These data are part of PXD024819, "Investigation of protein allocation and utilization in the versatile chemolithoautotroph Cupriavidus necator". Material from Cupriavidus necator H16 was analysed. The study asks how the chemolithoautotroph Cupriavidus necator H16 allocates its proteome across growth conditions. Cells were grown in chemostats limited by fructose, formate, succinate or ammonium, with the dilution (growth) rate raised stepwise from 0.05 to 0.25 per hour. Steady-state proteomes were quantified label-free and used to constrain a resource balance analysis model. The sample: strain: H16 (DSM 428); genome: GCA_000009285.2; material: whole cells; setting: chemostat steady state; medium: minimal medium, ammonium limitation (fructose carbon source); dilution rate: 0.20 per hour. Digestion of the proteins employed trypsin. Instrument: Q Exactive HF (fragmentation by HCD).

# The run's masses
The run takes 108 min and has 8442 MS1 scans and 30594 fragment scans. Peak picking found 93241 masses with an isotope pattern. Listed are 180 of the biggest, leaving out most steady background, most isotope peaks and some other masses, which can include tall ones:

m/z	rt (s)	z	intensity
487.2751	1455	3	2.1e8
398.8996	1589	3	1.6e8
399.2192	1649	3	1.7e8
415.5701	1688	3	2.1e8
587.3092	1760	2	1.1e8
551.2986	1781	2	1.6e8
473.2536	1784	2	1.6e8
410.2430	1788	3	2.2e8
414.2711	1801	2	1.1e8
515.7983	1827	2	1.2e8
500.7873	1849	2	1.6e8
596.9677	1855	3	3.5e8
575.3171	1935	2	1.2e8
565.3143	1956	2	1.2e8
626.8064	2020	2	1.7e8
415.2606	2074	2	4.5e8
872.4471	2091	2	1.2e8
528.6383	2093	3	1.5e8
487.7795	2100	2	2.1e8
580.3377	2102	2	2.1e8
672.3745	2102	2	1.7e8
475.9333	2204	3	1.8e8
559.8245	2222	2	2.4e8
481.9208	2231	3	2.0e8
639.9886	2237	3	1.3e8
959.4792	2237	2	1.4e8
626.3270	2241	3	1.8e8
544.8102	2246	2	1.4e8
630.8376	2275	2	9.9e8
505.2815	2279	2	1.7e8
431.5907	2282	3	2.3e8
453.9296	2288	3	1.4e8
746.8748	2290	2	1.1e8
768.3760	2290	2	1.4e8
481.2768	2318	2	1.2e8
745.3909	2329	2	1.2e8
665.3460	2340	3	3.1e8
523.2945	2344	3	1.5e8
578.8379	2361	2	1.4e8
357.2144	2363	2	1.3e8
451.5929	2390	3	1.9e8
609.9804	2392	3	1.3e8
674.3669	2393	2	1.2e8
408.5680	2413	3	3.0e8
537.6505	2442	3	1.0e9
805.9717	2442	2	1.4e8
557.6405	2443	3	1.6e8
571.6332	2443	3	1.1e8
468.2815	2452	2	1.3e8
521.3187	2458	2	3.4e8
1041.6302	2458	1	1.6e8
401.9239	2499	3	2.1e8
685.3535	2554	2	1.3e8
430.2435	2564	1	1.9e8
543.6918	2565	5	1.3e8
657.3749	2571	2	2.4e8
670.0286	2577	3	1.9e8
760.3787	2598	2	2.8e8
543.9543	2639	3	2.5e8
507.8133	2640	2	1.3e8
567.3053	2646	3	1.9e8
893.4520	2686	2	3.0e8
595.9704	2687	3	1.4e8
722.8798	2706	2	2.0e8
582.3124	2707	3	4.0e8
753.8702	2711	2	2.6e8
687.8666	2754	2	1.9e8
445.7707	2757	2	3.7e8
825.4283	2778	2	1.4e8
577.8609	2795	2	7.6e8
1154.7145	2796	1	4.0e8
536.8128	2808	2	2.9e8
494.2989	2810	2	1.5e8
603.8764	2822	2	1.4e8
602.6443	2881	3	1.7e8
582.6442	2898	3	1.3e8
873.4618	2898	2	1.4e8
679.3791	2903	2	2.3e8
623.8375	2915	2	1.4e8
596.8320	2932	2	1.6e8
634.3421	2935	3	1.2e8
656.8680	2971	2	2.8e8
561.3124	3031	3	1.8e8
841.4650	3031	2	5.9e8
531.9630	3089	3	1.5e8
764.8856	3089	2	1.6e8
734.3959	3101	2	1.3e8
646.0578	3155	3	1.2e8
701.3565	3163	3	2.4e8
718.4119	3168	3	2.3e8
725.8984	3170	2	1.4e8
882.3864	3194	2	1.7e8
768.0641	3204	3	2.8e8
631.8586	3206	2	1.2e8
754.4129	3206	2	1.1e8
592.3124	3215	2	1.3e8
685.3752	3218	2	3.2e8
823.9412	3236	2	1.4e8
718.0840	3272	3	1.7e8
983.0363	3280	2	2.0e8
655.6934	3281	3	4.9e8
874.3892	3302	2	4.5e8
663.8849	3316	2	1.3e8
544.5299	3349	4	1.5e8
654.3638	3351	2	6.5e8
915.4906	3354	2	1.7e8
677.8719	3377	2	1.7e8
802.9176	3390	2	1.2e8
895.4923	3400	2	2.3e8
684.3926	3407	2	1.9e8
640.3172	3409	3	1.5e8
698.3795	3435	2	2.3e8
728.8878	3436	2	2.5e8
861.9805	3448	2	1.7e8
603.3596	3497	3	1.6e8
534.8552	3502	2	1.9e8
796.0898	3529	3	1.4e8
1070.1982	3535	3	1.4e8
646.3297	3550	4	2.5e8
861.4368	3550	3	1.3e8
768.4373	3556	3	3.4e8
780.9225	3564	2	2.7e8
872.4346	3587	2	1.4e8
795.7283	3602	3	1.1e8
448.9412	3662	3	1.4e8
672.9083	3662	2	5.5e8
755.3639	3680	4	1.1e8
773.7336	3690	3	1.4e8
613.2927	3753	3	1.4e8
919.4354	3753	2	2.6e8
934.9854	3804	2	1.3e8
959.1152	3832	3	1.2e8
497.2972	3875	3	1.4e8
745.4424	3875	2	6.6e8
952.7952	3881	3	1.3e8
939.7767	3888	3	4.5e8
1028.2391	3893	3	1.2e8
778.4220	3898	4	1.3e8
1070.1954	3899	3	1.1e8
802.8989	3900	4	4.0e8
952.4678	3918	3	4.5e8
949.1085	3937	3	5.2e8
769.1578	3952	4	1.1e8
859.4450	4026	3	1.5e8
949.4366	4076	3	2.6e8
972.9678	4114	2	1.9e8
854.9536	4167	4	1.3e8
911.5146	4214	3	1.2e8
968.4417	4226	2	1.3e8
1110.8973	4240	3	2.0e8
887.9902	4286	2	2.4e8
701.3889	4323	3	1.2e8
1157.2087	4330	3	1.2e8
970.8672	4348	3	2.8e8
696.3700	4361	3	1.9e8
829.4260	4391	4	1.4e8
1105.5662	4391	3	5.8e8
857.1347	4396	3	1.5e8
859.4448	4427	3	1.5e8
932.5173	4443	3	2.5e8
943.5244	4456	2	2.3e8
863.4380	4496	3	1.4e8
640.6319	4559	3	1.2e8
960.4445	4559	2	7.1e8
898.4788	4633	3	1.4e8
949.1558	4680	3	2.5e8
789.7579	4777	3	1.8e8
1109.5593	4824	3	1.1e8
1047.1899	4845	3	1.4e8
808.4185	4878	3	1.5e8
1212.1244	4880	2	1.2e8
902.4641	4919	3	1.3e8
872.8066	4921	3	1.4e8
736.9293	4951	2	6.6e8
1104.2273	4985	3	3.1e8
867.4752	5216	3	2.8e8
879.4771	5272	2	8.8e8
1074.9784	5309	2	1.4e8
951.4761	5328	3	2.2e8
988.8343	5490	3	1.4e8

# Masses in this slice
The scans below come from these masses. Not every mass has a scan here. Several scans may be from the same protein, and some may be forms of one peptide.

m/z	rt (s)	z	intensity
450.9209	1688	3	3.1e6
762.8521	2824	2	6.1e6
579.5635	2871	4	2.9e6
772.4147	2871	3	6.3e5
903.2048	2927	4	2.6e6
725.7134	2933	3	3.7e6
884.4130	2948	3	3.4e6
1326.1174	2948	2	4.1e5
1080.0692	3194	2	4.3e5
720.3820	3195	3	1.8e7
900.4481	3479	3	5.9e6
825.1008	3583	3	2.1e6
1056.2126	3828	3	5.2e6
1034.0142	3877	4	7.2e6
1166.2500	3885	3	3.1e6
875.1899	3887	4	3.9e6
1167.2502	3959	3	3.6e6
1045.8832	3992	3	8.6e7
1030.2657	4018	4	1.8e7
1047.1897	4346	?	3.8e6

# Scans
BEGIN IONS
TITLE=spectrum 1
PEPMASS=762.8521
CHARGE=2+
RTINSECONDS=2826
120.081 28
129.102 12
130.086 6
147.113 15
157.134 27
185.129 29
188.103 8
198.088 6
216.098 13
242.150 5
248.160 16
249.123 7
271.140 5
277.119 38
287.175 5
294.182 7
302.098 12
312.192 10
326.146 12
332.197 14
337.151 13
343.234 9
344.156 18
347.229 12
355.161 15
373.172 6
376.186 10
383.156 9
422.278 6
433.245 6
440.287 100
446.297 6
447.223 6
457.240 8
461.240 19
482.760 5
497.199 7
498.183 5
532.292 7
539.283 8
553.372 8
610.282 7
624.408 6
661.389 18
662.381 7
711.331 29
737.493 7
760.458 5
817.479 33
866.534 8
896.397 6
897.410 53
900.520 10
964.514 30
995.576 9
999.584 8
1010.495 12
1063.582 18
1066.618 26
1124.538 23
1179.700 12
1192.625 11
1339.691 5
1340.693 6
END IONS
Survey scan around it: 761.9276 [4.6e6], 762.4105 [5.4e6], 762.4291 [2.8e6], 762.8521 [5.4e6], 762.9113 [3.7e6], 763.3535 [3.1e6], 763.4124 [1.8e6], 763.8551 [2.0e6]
Annotated peaks: 120.08 -> imm(F); 129.10 -> y1-18; 130.09 -> y1-17; 147.11 -> y1; 271.14 -> int. GVN; 294.18 -> y2; 302.10 -> b3; 383.16 -> b4-18; 497.20 -> b5-18; 498.18 -> b5-17; 539.28 -> y5; 610.28 -> b6-18; 711.33 -> y7; 897.41 -> y8; 1010.50 -> y9; 1124.54 -> y10
Putative peptide: EDGVNIWGDGSTFK (prob. 99%)
Source protein: Argininosuccinate synthase (argG, Q0JY61)
Likely also present: AIFEVM(ox)GVTNVVTK [z=2] - 185.13 -> b2; 248.16 -> y2; 332.20 -> b3; 347.23 -> y3; 446.30 -> y4; 461.24 -> b4; 661.39 -> y6; 760.46 -> y7; 817.48 -> y8; 964.51 -> y9; 1063.58 -> y10; 1192.63 -> y11; 1339.69 -> y12

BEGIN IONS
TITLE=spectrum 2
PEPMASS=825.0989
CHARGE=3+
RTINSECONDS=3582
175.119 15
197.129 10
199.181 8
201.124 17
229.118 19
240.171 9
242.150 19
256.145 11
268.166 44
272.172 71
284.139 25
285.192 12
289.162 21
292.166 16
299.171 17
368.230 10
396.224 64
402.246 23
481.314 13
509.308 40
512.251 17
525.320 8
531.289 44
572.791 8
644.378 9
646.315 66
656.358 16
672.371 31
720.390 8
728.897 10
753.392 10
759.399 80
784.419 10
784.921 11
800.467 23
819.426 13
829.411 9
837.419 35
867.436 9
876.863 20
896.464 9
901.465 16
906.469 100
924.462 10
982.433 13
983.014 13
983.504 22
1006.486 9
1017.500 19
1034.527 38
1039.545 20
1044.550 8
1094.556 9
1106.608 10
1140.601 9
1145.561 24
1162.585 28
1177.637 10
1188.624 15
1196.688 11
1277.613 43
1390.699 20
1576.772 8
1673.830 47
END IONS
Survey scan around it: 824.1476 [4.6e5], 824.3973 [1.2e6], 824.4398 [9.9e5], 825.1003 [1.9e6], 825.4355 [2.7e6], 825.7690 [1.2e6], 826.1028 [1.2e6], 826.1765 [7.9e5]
Annotated peaks: 175.12 -> y1; 201.12 -> int. LD-28; 229.12 -> int. LD; 240.17 -> a3; 242.15 -> int. LQ; 256.15 -> int. PW-28; 268.17 -> b3; 284.14 -> int. PW; 289.16 -> y3; 292.17 -> int. YK; 299.17 -> int. GLQ; 368.23 -> a4; 396.22 -> b4; 402.25 -> y4; 481.31 -> a5; 509.31 -> b5; 512.25 -> int. PWLD; 525.32 -> int. KPWL; 531.29 -> y5; 572.79 -> y10-18^2; 644.38 -> a6; 646.32 -> y6; 656.36 -> b11^2; 672.37 -> b6; 720.39 -> b12^2; 759.40 -> y7; 784.42 -> b13^2; 784.92 -> b13^2 M+1; 800.47 -> b7; 819.43 -> p-17^3; 837.42 -> y14^2; 901.47 -> y15^2; 906.47 -> y8; 1017.50 -> y9-17; 1034.53 -> y9; 1039.55 -> y17^2; 1094.56 -> y18-18^2; 1145.56 -> y10-17; 1162.59 -> y10; 1188.62 -> y20^2; 1196.69 -> b10; 1277.61 -> y11; 1390.70 -> y12; 1576.77 -> y13; 1673.83 -> y14
Putative peptide: PGLQIYKPWLDQQFIDELGGR (prob. 99%)
Source protein: Argininosuccinate synthase (argG, Q0JY61)

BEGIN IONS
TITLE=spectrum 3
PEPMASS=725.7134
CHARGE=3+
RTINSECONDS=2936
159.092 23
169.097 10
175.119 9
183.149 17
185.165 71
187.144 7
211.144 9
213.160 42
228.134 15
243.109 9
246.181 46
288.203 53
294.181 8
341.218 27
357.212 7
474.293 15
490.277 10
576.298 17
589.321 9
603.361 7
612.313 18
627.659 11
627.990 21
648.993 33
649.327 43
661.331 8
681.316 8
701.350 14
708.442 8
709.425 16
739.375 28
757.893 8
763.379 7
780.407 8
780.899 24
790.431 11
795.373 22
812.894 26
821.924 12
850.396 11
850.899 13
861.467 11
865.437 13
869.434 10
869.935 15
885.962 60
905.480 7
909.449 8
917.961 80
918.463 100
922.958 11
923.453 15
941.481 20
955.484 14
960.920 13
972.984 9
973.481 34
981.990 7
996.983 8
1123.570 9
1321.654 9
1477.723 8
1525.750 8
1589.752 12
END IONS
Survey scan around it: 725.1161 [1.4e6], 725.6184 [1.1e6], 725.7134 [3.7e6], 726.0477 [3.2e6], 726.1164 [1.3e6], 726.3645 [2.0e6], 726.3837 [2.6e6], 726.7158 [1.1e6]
Annotated peaks: 159.09 -> imm(W); 185.17 -> a2; 213.16 -> b2; 246.18 -> y2; 341.22 -> b3; 357.21 -> y3-18; 474.29 -> y4; 589.32 -> y5; 612.31 -> y15^3; 661.33 -> y10^2; 739.38 -> y12^2; 780.90 -> y13-64^2; 812.89 -> y13^2; 869.43 -> y14^2; 869.94 -> y14^2 M+1; 885.96 -> y15-64^2; 909.45 -> y15-17^2; 917.96 -> y15^2; 918.46 -> y15^2 M+1; 972.98 -> y16-18^2; 973.48 -> y16-17^2; 981.99 -> y16^2; 1321.65 -> y10
Putative peptide: IVQPIM(ox)GVQFWRDDVEVK (prob. 99%)
Source protein: Argininosuccinate synthase (argG, Q0JY61)

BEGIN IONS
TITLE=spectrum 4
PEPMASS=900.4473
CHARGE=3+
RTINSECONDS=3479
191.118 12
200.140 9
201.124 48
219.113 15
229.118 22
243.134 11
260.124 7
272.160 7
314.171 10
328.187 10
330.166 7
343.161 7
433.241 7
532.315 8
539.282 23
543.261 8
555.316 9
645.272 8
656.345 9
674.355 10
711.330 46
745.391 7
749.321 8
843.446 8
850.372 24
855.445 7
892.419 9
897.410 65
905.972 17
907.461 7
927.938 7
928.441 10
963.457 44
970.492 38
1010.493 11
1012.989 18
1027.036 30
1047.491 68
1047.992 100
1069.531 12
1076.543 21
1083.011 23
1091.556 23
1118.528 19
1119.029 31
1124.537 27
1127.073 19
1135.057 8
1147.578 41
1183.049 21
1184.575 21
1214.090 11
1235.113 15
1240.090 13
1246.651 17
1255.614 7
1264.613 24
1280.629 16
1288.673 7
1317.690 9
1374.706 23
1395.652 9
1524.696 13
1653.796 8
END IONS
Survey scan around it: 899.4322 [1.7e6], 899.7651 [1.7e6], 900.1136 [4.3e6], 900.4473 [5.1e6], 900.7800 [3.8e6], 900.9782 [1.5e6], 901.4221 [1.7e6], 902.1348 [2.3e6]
Annotated peaks: 260.12 -> int. TGT; 272.16 -> b3; 539.28 -> y5; 543.26 -> b6-18; 656.35 -> b7-18; 674.36 -> b7; 711.33 -> y7; 892.42 -> y16^2; 897.41 -> y8; 927.94 -> y17^2; 928.44 -> y17^2 M+1; 963.46 -> y18^2; 1010.49 -> y9; 1012.99 -> y19^2; 1069.53 -> y20^2; 1124.54 -> y10; 1135.06 -> y21^2; 1214.09 -> y23^2; 1255.61 -> y24-18^2; 1264.61 -> y24^2; 1280.63 -> y12; 1395.65 -> y13; 1524.70 -> y14
Putative peptide: AVTGTMLVAAMKEDGVNIWGDGSTFK at M+1 (prob. 99%)
Source protein: Argininosuccinate synthase (argG, Q0JY61)

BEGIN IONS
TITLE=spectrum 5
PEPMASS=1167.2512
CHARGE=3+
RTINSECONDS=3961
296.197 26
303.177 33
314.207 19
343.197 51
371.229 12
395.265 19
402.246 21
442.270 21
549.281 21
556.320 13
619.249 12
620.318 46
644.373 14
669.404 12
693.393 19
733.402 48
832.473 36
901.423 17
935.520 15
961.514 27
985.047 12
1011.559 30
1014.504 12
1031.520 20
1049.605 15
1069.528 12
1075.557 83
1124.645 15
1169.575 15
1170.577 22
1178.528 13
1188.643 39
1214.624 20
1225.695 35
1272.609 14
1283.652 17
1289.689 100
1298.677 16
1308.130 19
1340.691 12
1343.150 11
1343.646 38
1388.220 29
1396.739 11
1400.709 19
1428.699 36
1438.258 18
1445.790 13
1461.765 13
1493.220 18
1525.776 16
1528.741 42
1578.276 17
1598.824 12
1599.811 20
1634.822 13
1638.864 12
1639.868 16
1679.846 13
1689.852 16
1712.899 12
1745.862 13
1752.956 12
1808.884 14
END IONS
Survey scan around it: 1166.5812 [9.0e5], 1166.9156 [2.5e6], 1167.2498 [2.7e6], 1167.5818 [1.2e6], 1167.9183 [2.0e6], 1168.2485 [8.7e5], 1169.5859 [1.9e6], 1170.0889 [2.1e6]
Annotated peaks: 343.20 -> b3; 442.27 -> b4; 644.37 -> y6; 1069.53 -> y9; 1170.58 -> y10; 1272.61 -> y23^2; 1283.65 -> y11; 1308.13 -> y24^2; 1340.69 -> y12; 1343.65 -> y25^2; 1428.70 -> y27^2; 1493.22 -> y28^2; 1528.74 -> b29^2; 1578.28 -> y30^2; 1599.81 -> y15; 1634.82 -> y31^2; 1689.85 -> y32-18^2; 1712.90 -> y16
Putative peptide: TQLVAEGIAAMQC(cam)GAFHISTAGITYFN(deam)TTPIGR at M+2 (prob. 35%)
Source protein: Argininosuccinate synthase (argG, Q0JY61), if the peptide is right

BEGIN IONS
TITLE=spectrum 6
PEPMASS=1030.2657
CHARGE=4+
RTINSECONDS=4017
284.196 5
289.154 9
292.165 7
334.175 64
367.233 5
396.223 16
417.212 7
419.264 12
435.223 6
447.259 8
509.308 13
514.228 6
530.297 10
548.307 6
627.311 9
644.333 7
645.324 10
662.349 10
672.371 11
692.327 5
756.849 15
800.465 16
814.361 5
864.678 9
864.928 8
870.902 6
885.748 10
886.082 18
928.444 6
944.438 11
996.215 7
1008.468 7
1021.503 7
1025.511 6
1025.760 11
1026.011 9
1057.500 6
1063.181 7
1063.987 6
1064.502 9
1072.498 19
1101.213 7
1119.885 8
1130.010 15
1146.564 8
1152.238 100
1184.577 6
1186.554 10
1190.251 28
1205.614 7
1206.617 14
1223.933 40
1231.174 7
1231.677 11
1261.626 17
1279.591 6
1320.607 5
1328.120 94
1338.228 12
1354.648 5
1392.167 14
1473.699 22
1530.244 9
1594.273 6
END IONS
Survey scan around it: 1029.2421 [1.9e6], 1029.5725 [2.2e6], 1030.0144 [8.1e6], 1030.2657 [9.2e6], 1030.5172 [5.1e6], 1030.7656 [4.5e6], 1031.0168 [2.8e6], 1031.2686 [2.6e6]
Annotated peaks: 284.20 -> int. GLL; 292.17 -> int. YK; 334.18 -> b3; 396.22 -> int. PGLQ; 419.26 -> a4; 447.26 -> b4; 509.31 -> int. PGLQI; 530.30 -> b5-18; 548.31 -> b5; 644.33 -> b6-18; 645.32 -> b6-17; 662.35 -> b6; 672.37 -> int. PGLQIY; 692.33 -> y12^2; 756.85 -> y13^2; 814.36 -> y14^2; 870.90 -> y15^2; 885.75 -> y22^3; 886.08 -> y22^3 M+1; 928.44 -> y23^3; 944.44 -> y16^2; 1008.47 -> y17^2; 1025.51 -> p-17^4; 1025.76 -> p-17^4 M+1; 1026.01 -> p-17^4 M+2; 1063.18 -> y26^3; 1063.99 -> y18-17^2; 1072.50 -> y18^2; 1119.89 -> y28^3; 1130.01 -> y19^2; 1152.24 -> y29^3; 1186.55 -> y20^2; 1190.25 -> y30^3; 1223.93 -> y31^3; 1261.63 -> y32^3; 1279.59 -> y21^2; 1328.12 -> y22^2; 1392.17 -> y23^2; 1473.70 -> y24^2; 1530.24 -> y25^2; 1594.27 -> y26^2
Putative peptide: YGLLTNPGLQIYKPWLDQQFIDELGGRAEMSEFMR at M+2 (prob. 99%)
Source protein: Argininosuccinate synthase (argG, Q0JY61)

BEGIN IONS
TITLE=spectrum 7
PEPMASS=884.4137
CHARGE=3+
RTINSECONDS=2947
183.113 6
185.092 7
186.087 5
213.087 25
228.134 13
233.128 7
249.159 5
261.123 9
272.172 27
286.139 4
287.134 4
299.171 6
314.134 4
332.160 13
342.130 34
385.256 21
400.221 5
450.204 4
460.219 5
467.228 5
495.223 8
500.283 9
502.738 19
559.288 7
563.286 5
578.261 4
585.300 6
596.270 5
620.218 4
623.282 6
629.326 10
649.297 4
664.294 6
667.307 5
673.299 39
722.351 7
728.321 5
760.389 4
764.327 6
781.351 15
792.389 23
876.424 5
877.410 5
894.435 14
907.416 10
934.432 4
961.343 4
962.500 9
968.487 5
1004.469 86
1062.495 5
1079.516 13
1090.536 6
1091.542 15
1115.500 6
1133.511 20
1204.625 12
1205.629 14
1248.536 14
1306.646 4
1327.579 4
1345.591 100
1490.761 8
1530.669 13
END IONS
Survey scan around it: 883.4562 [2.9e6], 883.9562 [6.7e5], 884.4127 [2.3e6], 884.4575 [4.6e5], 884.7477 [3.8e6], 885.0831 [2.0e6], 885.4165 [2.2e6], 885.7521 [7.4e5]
Annotated peaks: 185.09 -> int. PD-28; 186.09 -> int. AN; 213.09 -> int. PD; 228.13 -> b3; 233.13 -> int. PY-28; 261.12 -> int. PY; 272.17 -> y2; 287.13 -> int. TAN; 299.17 -> int. ANL; 332.16 -> int. PYA; 342.13 -> int. PDE; 385.26 -> y3; 400.22 -> int. TANL; 495.22 -> int. PYAY; 500.28 -> y4; 502.74 -> y8^2; 559.29 -> b6; 596.27 -> int. PYAYT; 620.22 -> int. PDYED; 629.33 -> y5; 664.29 -> y11-18^2; 667.31 -> int. PYAYTA; 673.30 -> y11^2; 722.35 -> b7; 728.32 -> y12-18^2; 792.39 -> y6; 876.42 -> b9-18; 894.44 -> b9; 907.42 -> y7; 1004.47 -> y8; 1115.50 -> y9-18; 1133.51 -> y9; 1248.54 -> y10; 1306.65 -> b13; 1327.58 -> y11-18; 1345.59 -> y11; 1530.67 -> y13
Putative peptide: GAVPYAYTANLGQPDEPDYEDIPR (prob. 99%)
Source protein: Argininosuccinate synthase (argG, Q0JY61)

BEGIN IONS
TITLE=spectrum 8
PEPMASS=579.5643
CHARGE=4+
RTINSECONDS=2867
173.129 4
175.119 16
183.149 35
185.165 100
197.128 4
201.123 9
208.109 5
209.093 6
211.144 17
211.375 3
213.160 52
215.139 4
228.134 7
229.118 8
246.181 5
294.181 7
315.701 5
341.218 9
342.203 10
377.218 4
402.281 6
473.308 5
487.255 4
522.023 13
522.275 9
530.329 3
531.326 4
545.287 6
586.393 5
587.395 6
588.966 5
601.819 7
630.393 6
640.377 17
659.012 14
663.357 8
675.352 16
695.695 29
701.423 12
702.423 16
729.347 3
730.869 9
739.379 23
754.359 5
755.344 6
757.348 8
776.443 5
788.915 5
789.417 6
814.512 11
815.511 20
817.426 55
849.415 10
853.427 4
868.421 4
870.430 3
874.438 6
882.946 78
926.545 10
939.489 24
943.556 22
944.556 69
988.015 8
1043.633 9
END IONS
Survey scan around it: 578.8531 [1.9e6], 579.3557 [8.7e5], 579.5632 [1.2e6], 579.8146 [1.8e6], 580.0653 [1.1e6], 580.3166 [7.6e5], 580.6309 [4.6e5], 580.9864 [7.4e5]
Relative to scan 3, the neutral mass is about 140.11 Da heavier. The peaks in common include that scan's b2 and b3. Moved by the same mass, divided by the ion's charge: that scan's y13^2 to 882.95 (y14^2 here), y14^2 to 939.49 (y15^2 here), y15^2 to 988.02 (y16^2 here), y15^3 to 659.01 (y16^3 here).
Annotated peaks: 175.12 -> y1; 183.15 -> int. PI-28; 185.17 -> a2; 201.12 -> int. VE-28; 211.14 -> int. PI; 213.16 -> b2; 228.13 -> int. VQ; 229.12 -> int. VE; 315.70 -> y5^2; 341.22 -> b3; 402.28 -> y3; 531.33 -> y4; 545.29 -> y13^3; 588.97 -> y14^3; 601.82 -> y9^2; 630.39 -> y5; 659.01 -> y16^3; 675.35 -> y10^2; 730.87 -> y11-17^2; 739.38 -> y11^2; 788.92 -> y12^2; 789.42 -> y12^2 M+1; 817.43 -> y13^2; 874.44 -> y14-17^2; 882.95 -> y14^2; 939.49 -> y15^2; 988.02 -> y16^2
Putative peptide: IVQPIMGVQFWRDDVEVKR (prob. 99%)
Source protein: Argininosuccinate synthase (argG, Q0JY61)

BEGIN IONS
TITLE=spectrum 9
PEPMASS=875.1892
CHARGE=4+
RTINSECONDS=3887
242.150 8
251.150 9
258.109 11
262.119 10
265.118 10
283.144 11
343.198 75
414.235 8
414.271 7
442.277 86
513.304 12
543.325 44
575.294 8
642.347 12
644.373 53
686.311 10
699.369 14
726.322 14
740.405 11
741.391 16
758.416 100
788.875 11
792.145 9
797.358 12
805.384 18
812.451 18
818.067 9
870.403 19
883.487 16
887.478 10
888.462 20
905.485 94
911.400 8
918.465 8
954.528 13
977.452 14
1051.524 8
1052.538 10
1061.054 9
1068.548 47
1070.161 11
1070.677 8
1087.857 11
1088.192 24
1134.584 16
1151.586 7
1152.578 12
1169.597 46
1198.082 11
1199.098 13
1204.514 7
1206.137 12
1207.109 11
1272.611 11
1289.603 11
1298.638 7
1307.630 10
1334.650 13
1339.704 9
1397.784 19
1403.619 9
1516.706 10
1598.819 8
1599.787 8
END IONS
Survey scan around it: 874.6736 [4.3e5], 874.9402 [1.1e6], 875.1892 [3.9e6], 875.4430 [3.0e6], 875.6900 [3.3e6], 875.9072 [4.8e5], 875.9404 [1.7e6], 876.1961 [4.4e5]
Annotated peaks: 242.15 -> int. QL; 251.15 -> int. HI; 258.11 -> int. AEG; 262.12 -> int. FN; 265.12 -> int. TY; 343.20 -> b3; 442.28 -> y4; 513.30 -> b5; 543.33 -> y5; 642.35 -> b6; 644.37 -> y6; 699.37 -> b7; 740.41 -> y7-18; 741.39 -> y7-17; 758.42 -> y7; 812.45 -> b8; 883.49 -> b9; 887.48 -> y8-18; 888.46 -> y8-17; 905.49 -> y8; 954.53 -> b10; 1051.52 -> y9-17; 1068.55 -> y9; 1151.59 -> y10-18; 1152.58 -> y10-17; 1169.60 -> y10; 1198.08 -> y22-17^2; 1298.64 -> y24-18^2; 1307.63 -> y24^2; 1339.70 -> y12; 1598.82 -> y15
Putative peptide: TQLVAEGIAAMQC(cam)GAFHISTAGITYFNTTPIGR at M+1 (prob. 98%)
Source protein: Argininosuccinate synthase (argG, Q0JY61)

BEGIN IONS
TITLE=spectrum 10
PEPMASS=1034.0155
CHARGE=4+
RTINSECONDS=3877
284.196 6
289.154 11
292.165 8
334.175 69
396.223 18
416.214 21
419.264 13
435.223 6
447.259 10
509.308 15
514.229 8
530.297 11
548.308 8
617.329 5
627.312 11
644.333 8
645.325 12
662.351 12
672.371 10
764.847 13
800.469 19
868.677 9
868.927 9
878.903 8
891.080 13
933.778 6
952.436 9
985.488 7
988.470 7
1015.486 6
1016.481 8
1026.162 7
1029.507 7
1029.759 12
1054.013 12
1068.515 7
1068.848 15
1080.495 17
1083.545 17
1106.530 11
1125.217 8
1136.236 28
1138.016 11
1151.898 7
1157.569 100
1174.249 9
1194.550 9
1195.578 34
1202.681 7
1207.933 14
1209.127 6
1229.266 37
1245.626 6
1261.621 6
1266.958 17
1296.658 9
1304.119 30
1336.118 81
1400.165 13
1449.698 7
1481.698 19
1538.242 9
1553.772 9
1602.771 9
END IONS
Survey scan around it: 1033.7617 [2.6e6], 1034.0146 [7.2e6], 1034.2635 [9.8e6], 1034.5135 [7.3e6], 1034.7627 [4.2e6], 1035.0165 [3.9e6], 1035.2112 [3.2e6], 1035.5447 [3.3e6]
Annotated peaks: 284.20 -> int. GLL; 292.17 -> int. YK; 334.18 -> b3; 396.22 -> int. PGLQ; 419.26 -> a4; 447.26 -> b4; 509.31 -> int. PGLQI; 530.30 -> b5-18; 548.31 -> b5; 645.33 -> b6-17; 662.35 -> b6; 672.37 -> int. PGLQIY; 764.85 -> y13^2; 878.90 -> y15^2; 891.08 -> y22^3; 933.78 -> y23^3; 952.44 -> y16^2; 1029.51 -> p-17^4; 1029.76 -> p-17^4 M+1; 1068.52 -> y26^3; 1068.85 -> y26^3 M+1; 1080.50 -> y18^2; 1125.22 -> y28^3; 1138.02 -> y19^2; 1157.57 -> y29^3; 1194.55 -> y20^2; 1195.58 -> y30^3; 1229.27 -> y31^3; 1266.96 -> y32^3; 1304.12 -> y22-64^2; 1336.12 -> y22^2; 1400.17 -> y23^2; 1449.70 -> y24-64^2; 1481.70 -> y24^2; 1538.24 -> y25^2
Putative peptide: YGLLTNPGLQIYKPWLDQQFIDELGGRAEM(ox)SEFMR at M+1 (prob. 65%) or YGLLTNPGLQIYKPWLDQQFIDELGGRAEMSEFM(ox)R at M+1 (prob. 35%)
Source protein: Argininosuccinate synthase (argG, Q0JY61)

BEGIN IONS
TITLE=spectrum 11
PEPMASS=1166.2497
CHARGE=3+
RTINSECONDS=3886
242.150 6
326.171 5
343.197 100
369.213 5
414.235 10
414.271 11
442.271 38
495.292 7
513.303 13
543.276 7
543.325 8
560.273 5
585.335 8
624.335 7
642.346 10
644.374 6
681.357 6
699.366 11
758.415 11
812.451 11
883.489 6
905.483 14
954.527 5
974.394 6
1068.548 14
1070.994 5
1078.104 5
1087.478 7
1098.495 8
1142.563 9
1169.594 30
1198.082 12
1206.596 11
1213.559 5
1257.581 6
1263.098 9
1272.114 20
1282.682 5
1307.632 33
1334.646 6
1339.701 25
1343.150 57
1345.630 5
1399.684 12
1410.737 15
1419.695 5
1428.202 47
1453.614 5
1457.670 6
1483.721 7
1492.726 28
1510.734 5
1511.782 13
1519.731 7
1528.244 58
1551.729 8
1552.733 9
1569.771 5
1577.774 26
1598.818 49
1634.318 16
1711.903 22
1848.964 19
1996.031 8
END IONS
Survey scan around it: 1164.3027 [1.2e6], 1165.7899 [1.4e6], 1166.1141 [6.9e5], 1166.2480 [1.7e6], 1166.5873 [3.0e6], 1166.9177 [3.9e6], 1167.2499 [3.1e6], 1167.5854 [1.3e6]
Annotated peaks: 242.15 -> int. QL; 326.17 -> b3-17; 343.20 -> b3; 369.21 -> int. TPIG; 495.29 -> b5-18; 513.30 -> b5; 543.33 -> y5; 624.34 -> b6-18; 642.35 -> b6; 644.37 -> y6; 681.36 -> b7-18; 699.37 -> b7; 758.42 -> y7; 812.45 -> b8; 883.49 -> b9; 905.48 -> y8; 954.53 -> b10; 1068.55 -> y9; 1142.56 -> y21^2; 1169.59 -> y10; 1198.08 -> y22-17^2; 1206.60 -> y22^2; 1263.10 -> y23-18^2; 1272.11 -> y23^2; 1282.68 -> y11; 1307.63 -> y24^2; 1334.65 -> y25-17^2; 1339.70 -> y12; 1343.15 -> y25^2; 1399.68 -> y26^2; 1410.74 -> y13; 1419.70 -> y27-17^2; 1428.20 -> y27^2; 1492.73 -> y28^2; 1511.78 -> y14; 1519.73 -> b29-17^2; 1528.24 -> b29^2; 1577.77 -> y30^2; 1598.82 -> y15; 1634.32 -> y31^2; 1711.90 -> y16; 1848.96 -> y17; 1996.03 -> y18
Putative peptide: TQLVAEGIAAMQC(cam)GAFHISTAGITYFNTTPIGR (prob. 99%)
Source protein: Argininosuccinate synthase (argG, Q0JY61)

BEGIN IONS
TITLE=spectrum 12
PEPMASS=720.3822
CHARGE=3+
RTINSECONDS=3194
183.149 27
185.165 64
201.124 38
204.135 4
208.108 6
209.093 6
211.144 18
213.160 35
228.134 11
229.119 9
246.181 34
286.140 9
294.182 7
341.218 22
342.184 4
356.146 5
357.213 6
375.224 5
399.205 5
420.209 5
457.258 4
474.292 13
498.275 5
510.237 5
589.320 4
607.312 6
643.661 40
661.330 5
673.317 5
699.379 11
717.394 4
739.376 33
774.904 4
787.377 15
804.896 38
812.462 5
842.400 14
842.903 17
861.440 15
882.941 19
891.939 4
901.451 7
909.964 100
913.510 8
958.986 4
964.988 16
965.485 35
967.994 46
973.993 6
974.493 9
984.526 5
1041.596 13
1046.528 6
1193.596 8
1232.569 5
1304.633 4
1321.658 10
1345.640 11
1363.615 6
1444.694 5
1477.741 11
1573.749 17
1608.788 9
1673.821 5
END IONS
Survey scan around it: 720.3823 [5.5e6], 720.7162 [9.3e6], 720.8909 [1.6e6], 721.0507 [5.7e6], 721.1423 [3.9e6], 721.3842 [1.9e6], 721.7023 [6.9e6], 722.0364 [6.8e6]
Against scan 3, the neutral mass is about 15.99 Da lighter. Shared peaks include that scan's b2, b3, y2, y4, y5, y10, y10^2 and y12^2. Shifted by that mass, divided by the ion's charge: that scan's y13^2 to 804.90, y14^2 to 861.44, y15^2 to 909.96, y16^2 to 973.99.
Annotated peaks: 183.15 -> int. PI-28; 185.17 -> a2; 201.12 -> int. VE-28; 211.14 -> int. PI; 213.16 -> b2; 228.13 -> int. VQ; 229.12 -> int. VE; 246.18 -> y2; 341.22 -> b3; 342.18 -> int. PIM; 357.21 -> y3-18; 375.22 -> y3; 399.21 -> int. PIMG; 474.29 -> y4; 498.28 -> int. PIMGV; 589.32 -> y5; 661.33 -> y10^2; 739.38 -> y12^2; 804.90 -> y13^2; 861.44 -> y14^2; 901.45 -> y15-17^2; 909.96 -> y15^2; 964.99 -> y16-18^2; 965.49 -> y16-17^2; 973.99 -> y16^2; 974.49 -> y16^2 M+1; 1046.53 -> y8; 1193.60 -> y9; 1304.63 -> y10-17; 1321.66 -> y10; 1477.74 -> y12; 1608.79 -> y13
Putative peptide: IVQPIMGVQFWRDDVEVK (prob. 99%)
Source protein: Argininosuccinate synthase (argG, Q0JY61)

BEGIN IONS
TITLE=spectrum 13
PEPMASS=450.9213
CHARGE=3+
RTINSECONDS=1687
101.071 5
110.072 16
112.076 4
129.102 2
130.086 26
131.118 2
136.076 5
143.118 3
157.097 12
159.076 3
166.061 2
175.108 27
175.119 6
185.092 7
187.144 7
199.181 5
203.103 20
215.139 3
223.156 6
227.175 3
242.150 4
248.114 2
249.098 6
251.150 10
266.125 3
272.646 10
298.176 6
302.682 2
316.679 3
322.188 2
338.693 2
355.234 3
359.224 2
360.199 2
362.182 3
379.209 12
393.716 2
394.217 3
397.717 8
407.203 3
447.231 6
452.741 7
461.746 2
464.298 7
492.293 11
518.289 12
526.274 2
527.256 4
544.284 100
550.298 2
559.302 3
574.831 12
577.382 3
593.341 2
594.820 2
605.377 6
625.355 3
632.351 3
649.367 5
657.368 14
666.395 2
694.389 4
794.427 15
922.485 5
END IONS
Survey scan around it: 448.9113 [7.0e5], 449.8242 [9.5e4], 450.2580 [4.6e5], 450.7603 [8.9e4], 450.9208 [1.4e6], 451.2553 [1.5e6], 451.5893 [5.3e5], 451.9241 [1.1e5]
Annotated peaks: 101.07 -> imm(Q); 110.07 -> imm(H); 175.11 -> a2; 175.12 -> y1; 185.09 -> b2-18; 187.14 -> int. TI-28; 199.18 -> int. IL-28; 203.10 -> b2; 215.14 -> int. TI; 223.16 -> int. HI-28; 227.18 -> int. IL; 242.15 -> int. LQ; 251.15 -> int. HI; 266.13 -> int. QH; 272.65 -> y5^2; 298.18 -> b3-18; 338.69 -> b6-18^2; 355.23 -> int. ILQ; 360.20 -> y3; 379.21 -> int. LQH; 397.72 -> y7^2; 447.23 -> y4; 452.74 -> y8-18^2; 461.75 -> y8^2; 492.29 -> int. ILQH; 518.29 -> y9^2; 526.27 -> y5-18; 527.26 -> y5-17; 544.28 -> y5; 574.83 -> y10^2; 625.36 -> y11^2; 657.37 -> y6; 666.40 -> a6; 694.39 -> b6; 794.43 -> y7; 922.49 -> y8
Putative peptide: TTILQHIPSGQR (prob. 99%)
Source protein: Argininosuccinate synthase (argG, Q0JY61)

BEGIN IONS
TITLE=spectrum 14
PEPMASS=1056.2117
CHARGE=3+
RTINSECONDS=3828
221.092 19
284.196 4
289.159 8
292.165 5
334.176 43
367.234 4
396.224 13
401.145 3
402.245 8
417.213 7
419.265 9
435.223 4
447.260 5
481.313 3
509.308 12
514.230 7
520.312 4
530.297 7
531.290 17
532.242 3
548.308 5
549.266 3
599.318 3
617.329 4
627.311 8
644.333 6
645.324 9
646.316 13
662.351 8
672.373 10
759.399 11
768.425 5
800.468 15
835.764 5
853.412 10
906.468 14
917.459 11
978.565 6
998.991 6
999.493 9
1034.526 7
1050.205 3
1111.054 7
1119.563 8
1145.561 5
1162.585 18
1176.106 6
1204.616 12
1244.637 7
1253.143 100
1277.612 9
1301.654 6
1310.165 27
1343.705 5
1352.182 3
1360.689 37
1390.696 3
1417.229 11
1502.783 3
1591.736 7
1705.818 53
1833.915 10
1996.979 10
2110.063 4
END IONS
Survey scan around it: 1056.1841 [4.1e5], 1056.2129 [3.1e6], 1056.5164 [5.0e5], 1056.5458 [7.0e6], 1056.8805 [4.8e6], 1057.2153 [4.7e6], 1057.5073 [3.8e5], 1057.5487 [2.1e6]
Against scan 2, this peptide measures about 693.34 Da heavier. The peaks in common include that scan's y4, y5, y6, y8, y9, y10, y11 and y12.
Annotated peaks: 221.09 -> b2; 284.20 -> int. GLL; 289.16 -> y3; 292.17 -> int. YK; 334.18 -> b3; 396.22 -> int. PGLQ; 402.25 -> y4; 419.27 -> a4; 447.26 -> b4; 509.31 -> int. PGLQI; 520.31 -> a5; 530.30 -> b5-18; 531.29 -> y5; 548.31 -> b5; 645.32 -> b6-17; 646.32 -> y6; 662.35 -> b6; 672.37 -> int. PGLQIY; 759.40 -> b7; 853.41 -> y14^2; 906.47 -> y8; 917.46 -> y15^2; 998.99 -> y16^2; 999.49 -> y16^2 M+1; 1034.53 -> y9; 1050.21 -> p-18^3; 1111.05 -> y18-17^2; 1119.56 -> y18^2; 1145.56 -> y10-17; 1162.59 -> y10; 1176.11 -> y19^2; 1204.62 -> b20^2; 1244.64 -> y21-17^2; 1253.14 -> y21^2; 1277.61 -> y11; 1301.65 -> y22-17^2; 1310.17 -> y22^2; 1352.18 -> y23-17^2; 1360.69 -> y23^2; 1390.70 -> y12; 1417.23 -> y24^2; 1591.74 -> y13-17; 1705.82 -> y14; 1833.92 -> y15; 1996.98 -> y16; 2110.06 -> y17
Putative peptide: YGLLTNPGLQIYKPW(diox)LDQQFIDELGGR (prob. 90%)
Source protein: Argininosuccinate synthase (argG, Q0JY61)

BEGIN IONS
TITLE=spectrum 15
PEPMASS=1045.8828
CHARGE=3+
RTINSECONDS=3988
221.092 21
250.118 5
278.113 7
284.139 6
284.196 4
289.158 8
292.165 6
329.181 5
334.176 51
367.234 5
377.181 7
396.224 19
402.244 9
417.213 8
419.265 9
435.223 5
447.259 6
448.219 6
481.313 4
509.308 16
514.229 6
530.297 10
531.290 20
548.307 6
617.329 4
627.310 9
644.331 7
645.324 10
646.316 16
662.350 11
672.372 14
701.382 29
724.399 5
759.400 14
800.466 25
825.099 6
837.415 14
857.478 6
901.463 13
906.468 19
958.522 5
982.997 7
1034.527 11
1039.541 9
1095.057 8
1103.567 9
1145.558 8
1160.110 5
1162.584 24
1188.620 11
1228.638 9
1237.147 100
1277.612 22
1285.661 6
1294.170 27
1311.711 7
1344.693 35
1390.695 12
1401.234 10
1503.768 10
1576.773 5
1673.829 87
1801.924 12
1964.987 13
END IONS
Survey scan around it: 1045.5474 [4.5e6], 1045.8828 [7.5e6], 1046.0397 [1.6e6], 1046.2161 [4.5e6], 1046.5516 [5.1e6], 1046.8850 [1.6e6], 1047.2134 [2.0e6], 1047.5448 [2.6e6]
Annotated peaks: 221.09 -> b2; 284.14 -> int. PW; 284.20 -> int. GLL; 289.16 -> y3; 292.17 -> int. YK; 329.18 -> int. LTN; 334.18 -> b3; 396.22 -> int. PGLQ; 402.24 -> y4; 419.27 -> a4; 447.26 -> b4; 509.31 -> int. PGLQI; 530.30 -> b5-18; 531.29 -> y5; 548.31 -> b5; 645.32 -> b6-17; 646.32 -> y6; 662.35 -> b6; 672.37 -> int. PGLQIY; 759.40 -> b7; 837.42 -> y14^2; 901.46 -> y15^2; 906.47 -> y8; 983.00 -> y16^2; 1034.53 -> y9; 1039.54 -> y17^2; 1095.06 -> y18-17^2; 1103.57 -> y18^2; 1145.56 -> y10-17; 1160.11 -> y19^2; 1162.58 -> y10; 1188.62 -> b20^2; 1228.64 -> y21-17^2; 1237.15 -> y21^2; 1277.61 -> y11; 1285.66 -> y22-17^2; 1294.17 -> y22^2; 1344.69 -> y23^2; 1390.70 -> y12; 1401.23 -> y24^2; 1576.77 -> y13; 1673.83 -> y14; 1801.92 -> y15; 1964.99 -> y16
Putative peptide: YGLLTNPGLQIYKPWLDQQFIDELGGR at M+1 (prob. 99%)
Source protein: Argininosuccinate synthase (argG, Q0JY61)

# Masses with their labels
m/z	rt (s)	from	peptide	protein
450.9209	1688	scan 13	TTILQHIPSGQR	argG
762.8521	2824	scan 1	EDGVNIWGDGSTFK	argG
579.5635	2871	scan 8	IVQPIMGVQFWRDDVEVKR	argG
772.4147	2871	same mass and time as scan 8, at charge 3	IVQPIMGVQFWRDDVEVKR	argG
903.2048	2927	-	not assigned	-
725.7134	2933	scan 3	IVQPIM(ox)GVQFWRDDVEVK	argG
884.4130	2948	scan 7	GAVPYAYTANLGQPDEPDYEDIPR	argG
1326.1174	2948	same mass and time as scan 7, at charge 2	GAVPYAYTANLGQPDEPDYEDIPR	argG
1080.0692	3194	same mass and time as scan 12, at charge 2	IVQPIMGVQFWRDDVEVK	argG
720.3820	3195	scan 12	IVQPIMGVQFWRDDVEVK	argG
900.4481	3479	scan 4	AVTGTMLVAAMKEDGVNIWGDGSTFK at M+1	argG
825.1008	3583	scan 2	PGLQIYKPWLDQQFIDELGGR	argG
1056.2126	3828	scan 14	YGLLTNPGLQIYKPW(diox)LDQQFIDELGGR	argG
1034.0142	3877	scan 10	YGLLTNPGLQIYKPWLDQQFIDELGGRAEM(ox)SEFMR at M+1 (site uncertain)	argG
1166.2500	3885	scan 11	TQLVAEGIAAMQC(cam)GAFHISTAGITYFNTTPIGR	argG
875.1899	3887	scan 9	TQLVAEGIAAMQC(cam)GAFHISTAGITYFNTTPIGR at M+1	argG
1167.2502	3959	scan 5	TQLVAEGIAAMQC(cam)GAFHISTAGITYFN(deam)TTPIGR at M+2 (only a guess)	argG, if the peptide is right
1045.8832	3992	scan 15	YGLLTNPGLQIYKPWLDQQFIDELGGR at M+1	argG
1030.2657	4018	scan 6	YGLLTNPGLQIYKPWLDQQFIDELGGRAEMSEFMR at M+2	argG
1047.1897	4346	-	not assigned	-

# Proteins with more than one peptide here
- Scans 1, 2, 3, 4, 6, 7, 8, 9, 10, 11, 12, 13, 14 and 15: 10 peptides of Argininosuccinate synthase (argG, Q0JY61). These scans cover residues 2-13, 35-58, 75-133, 143-177 and 216-234 of its 441 residues. Scan 5 may belong here too.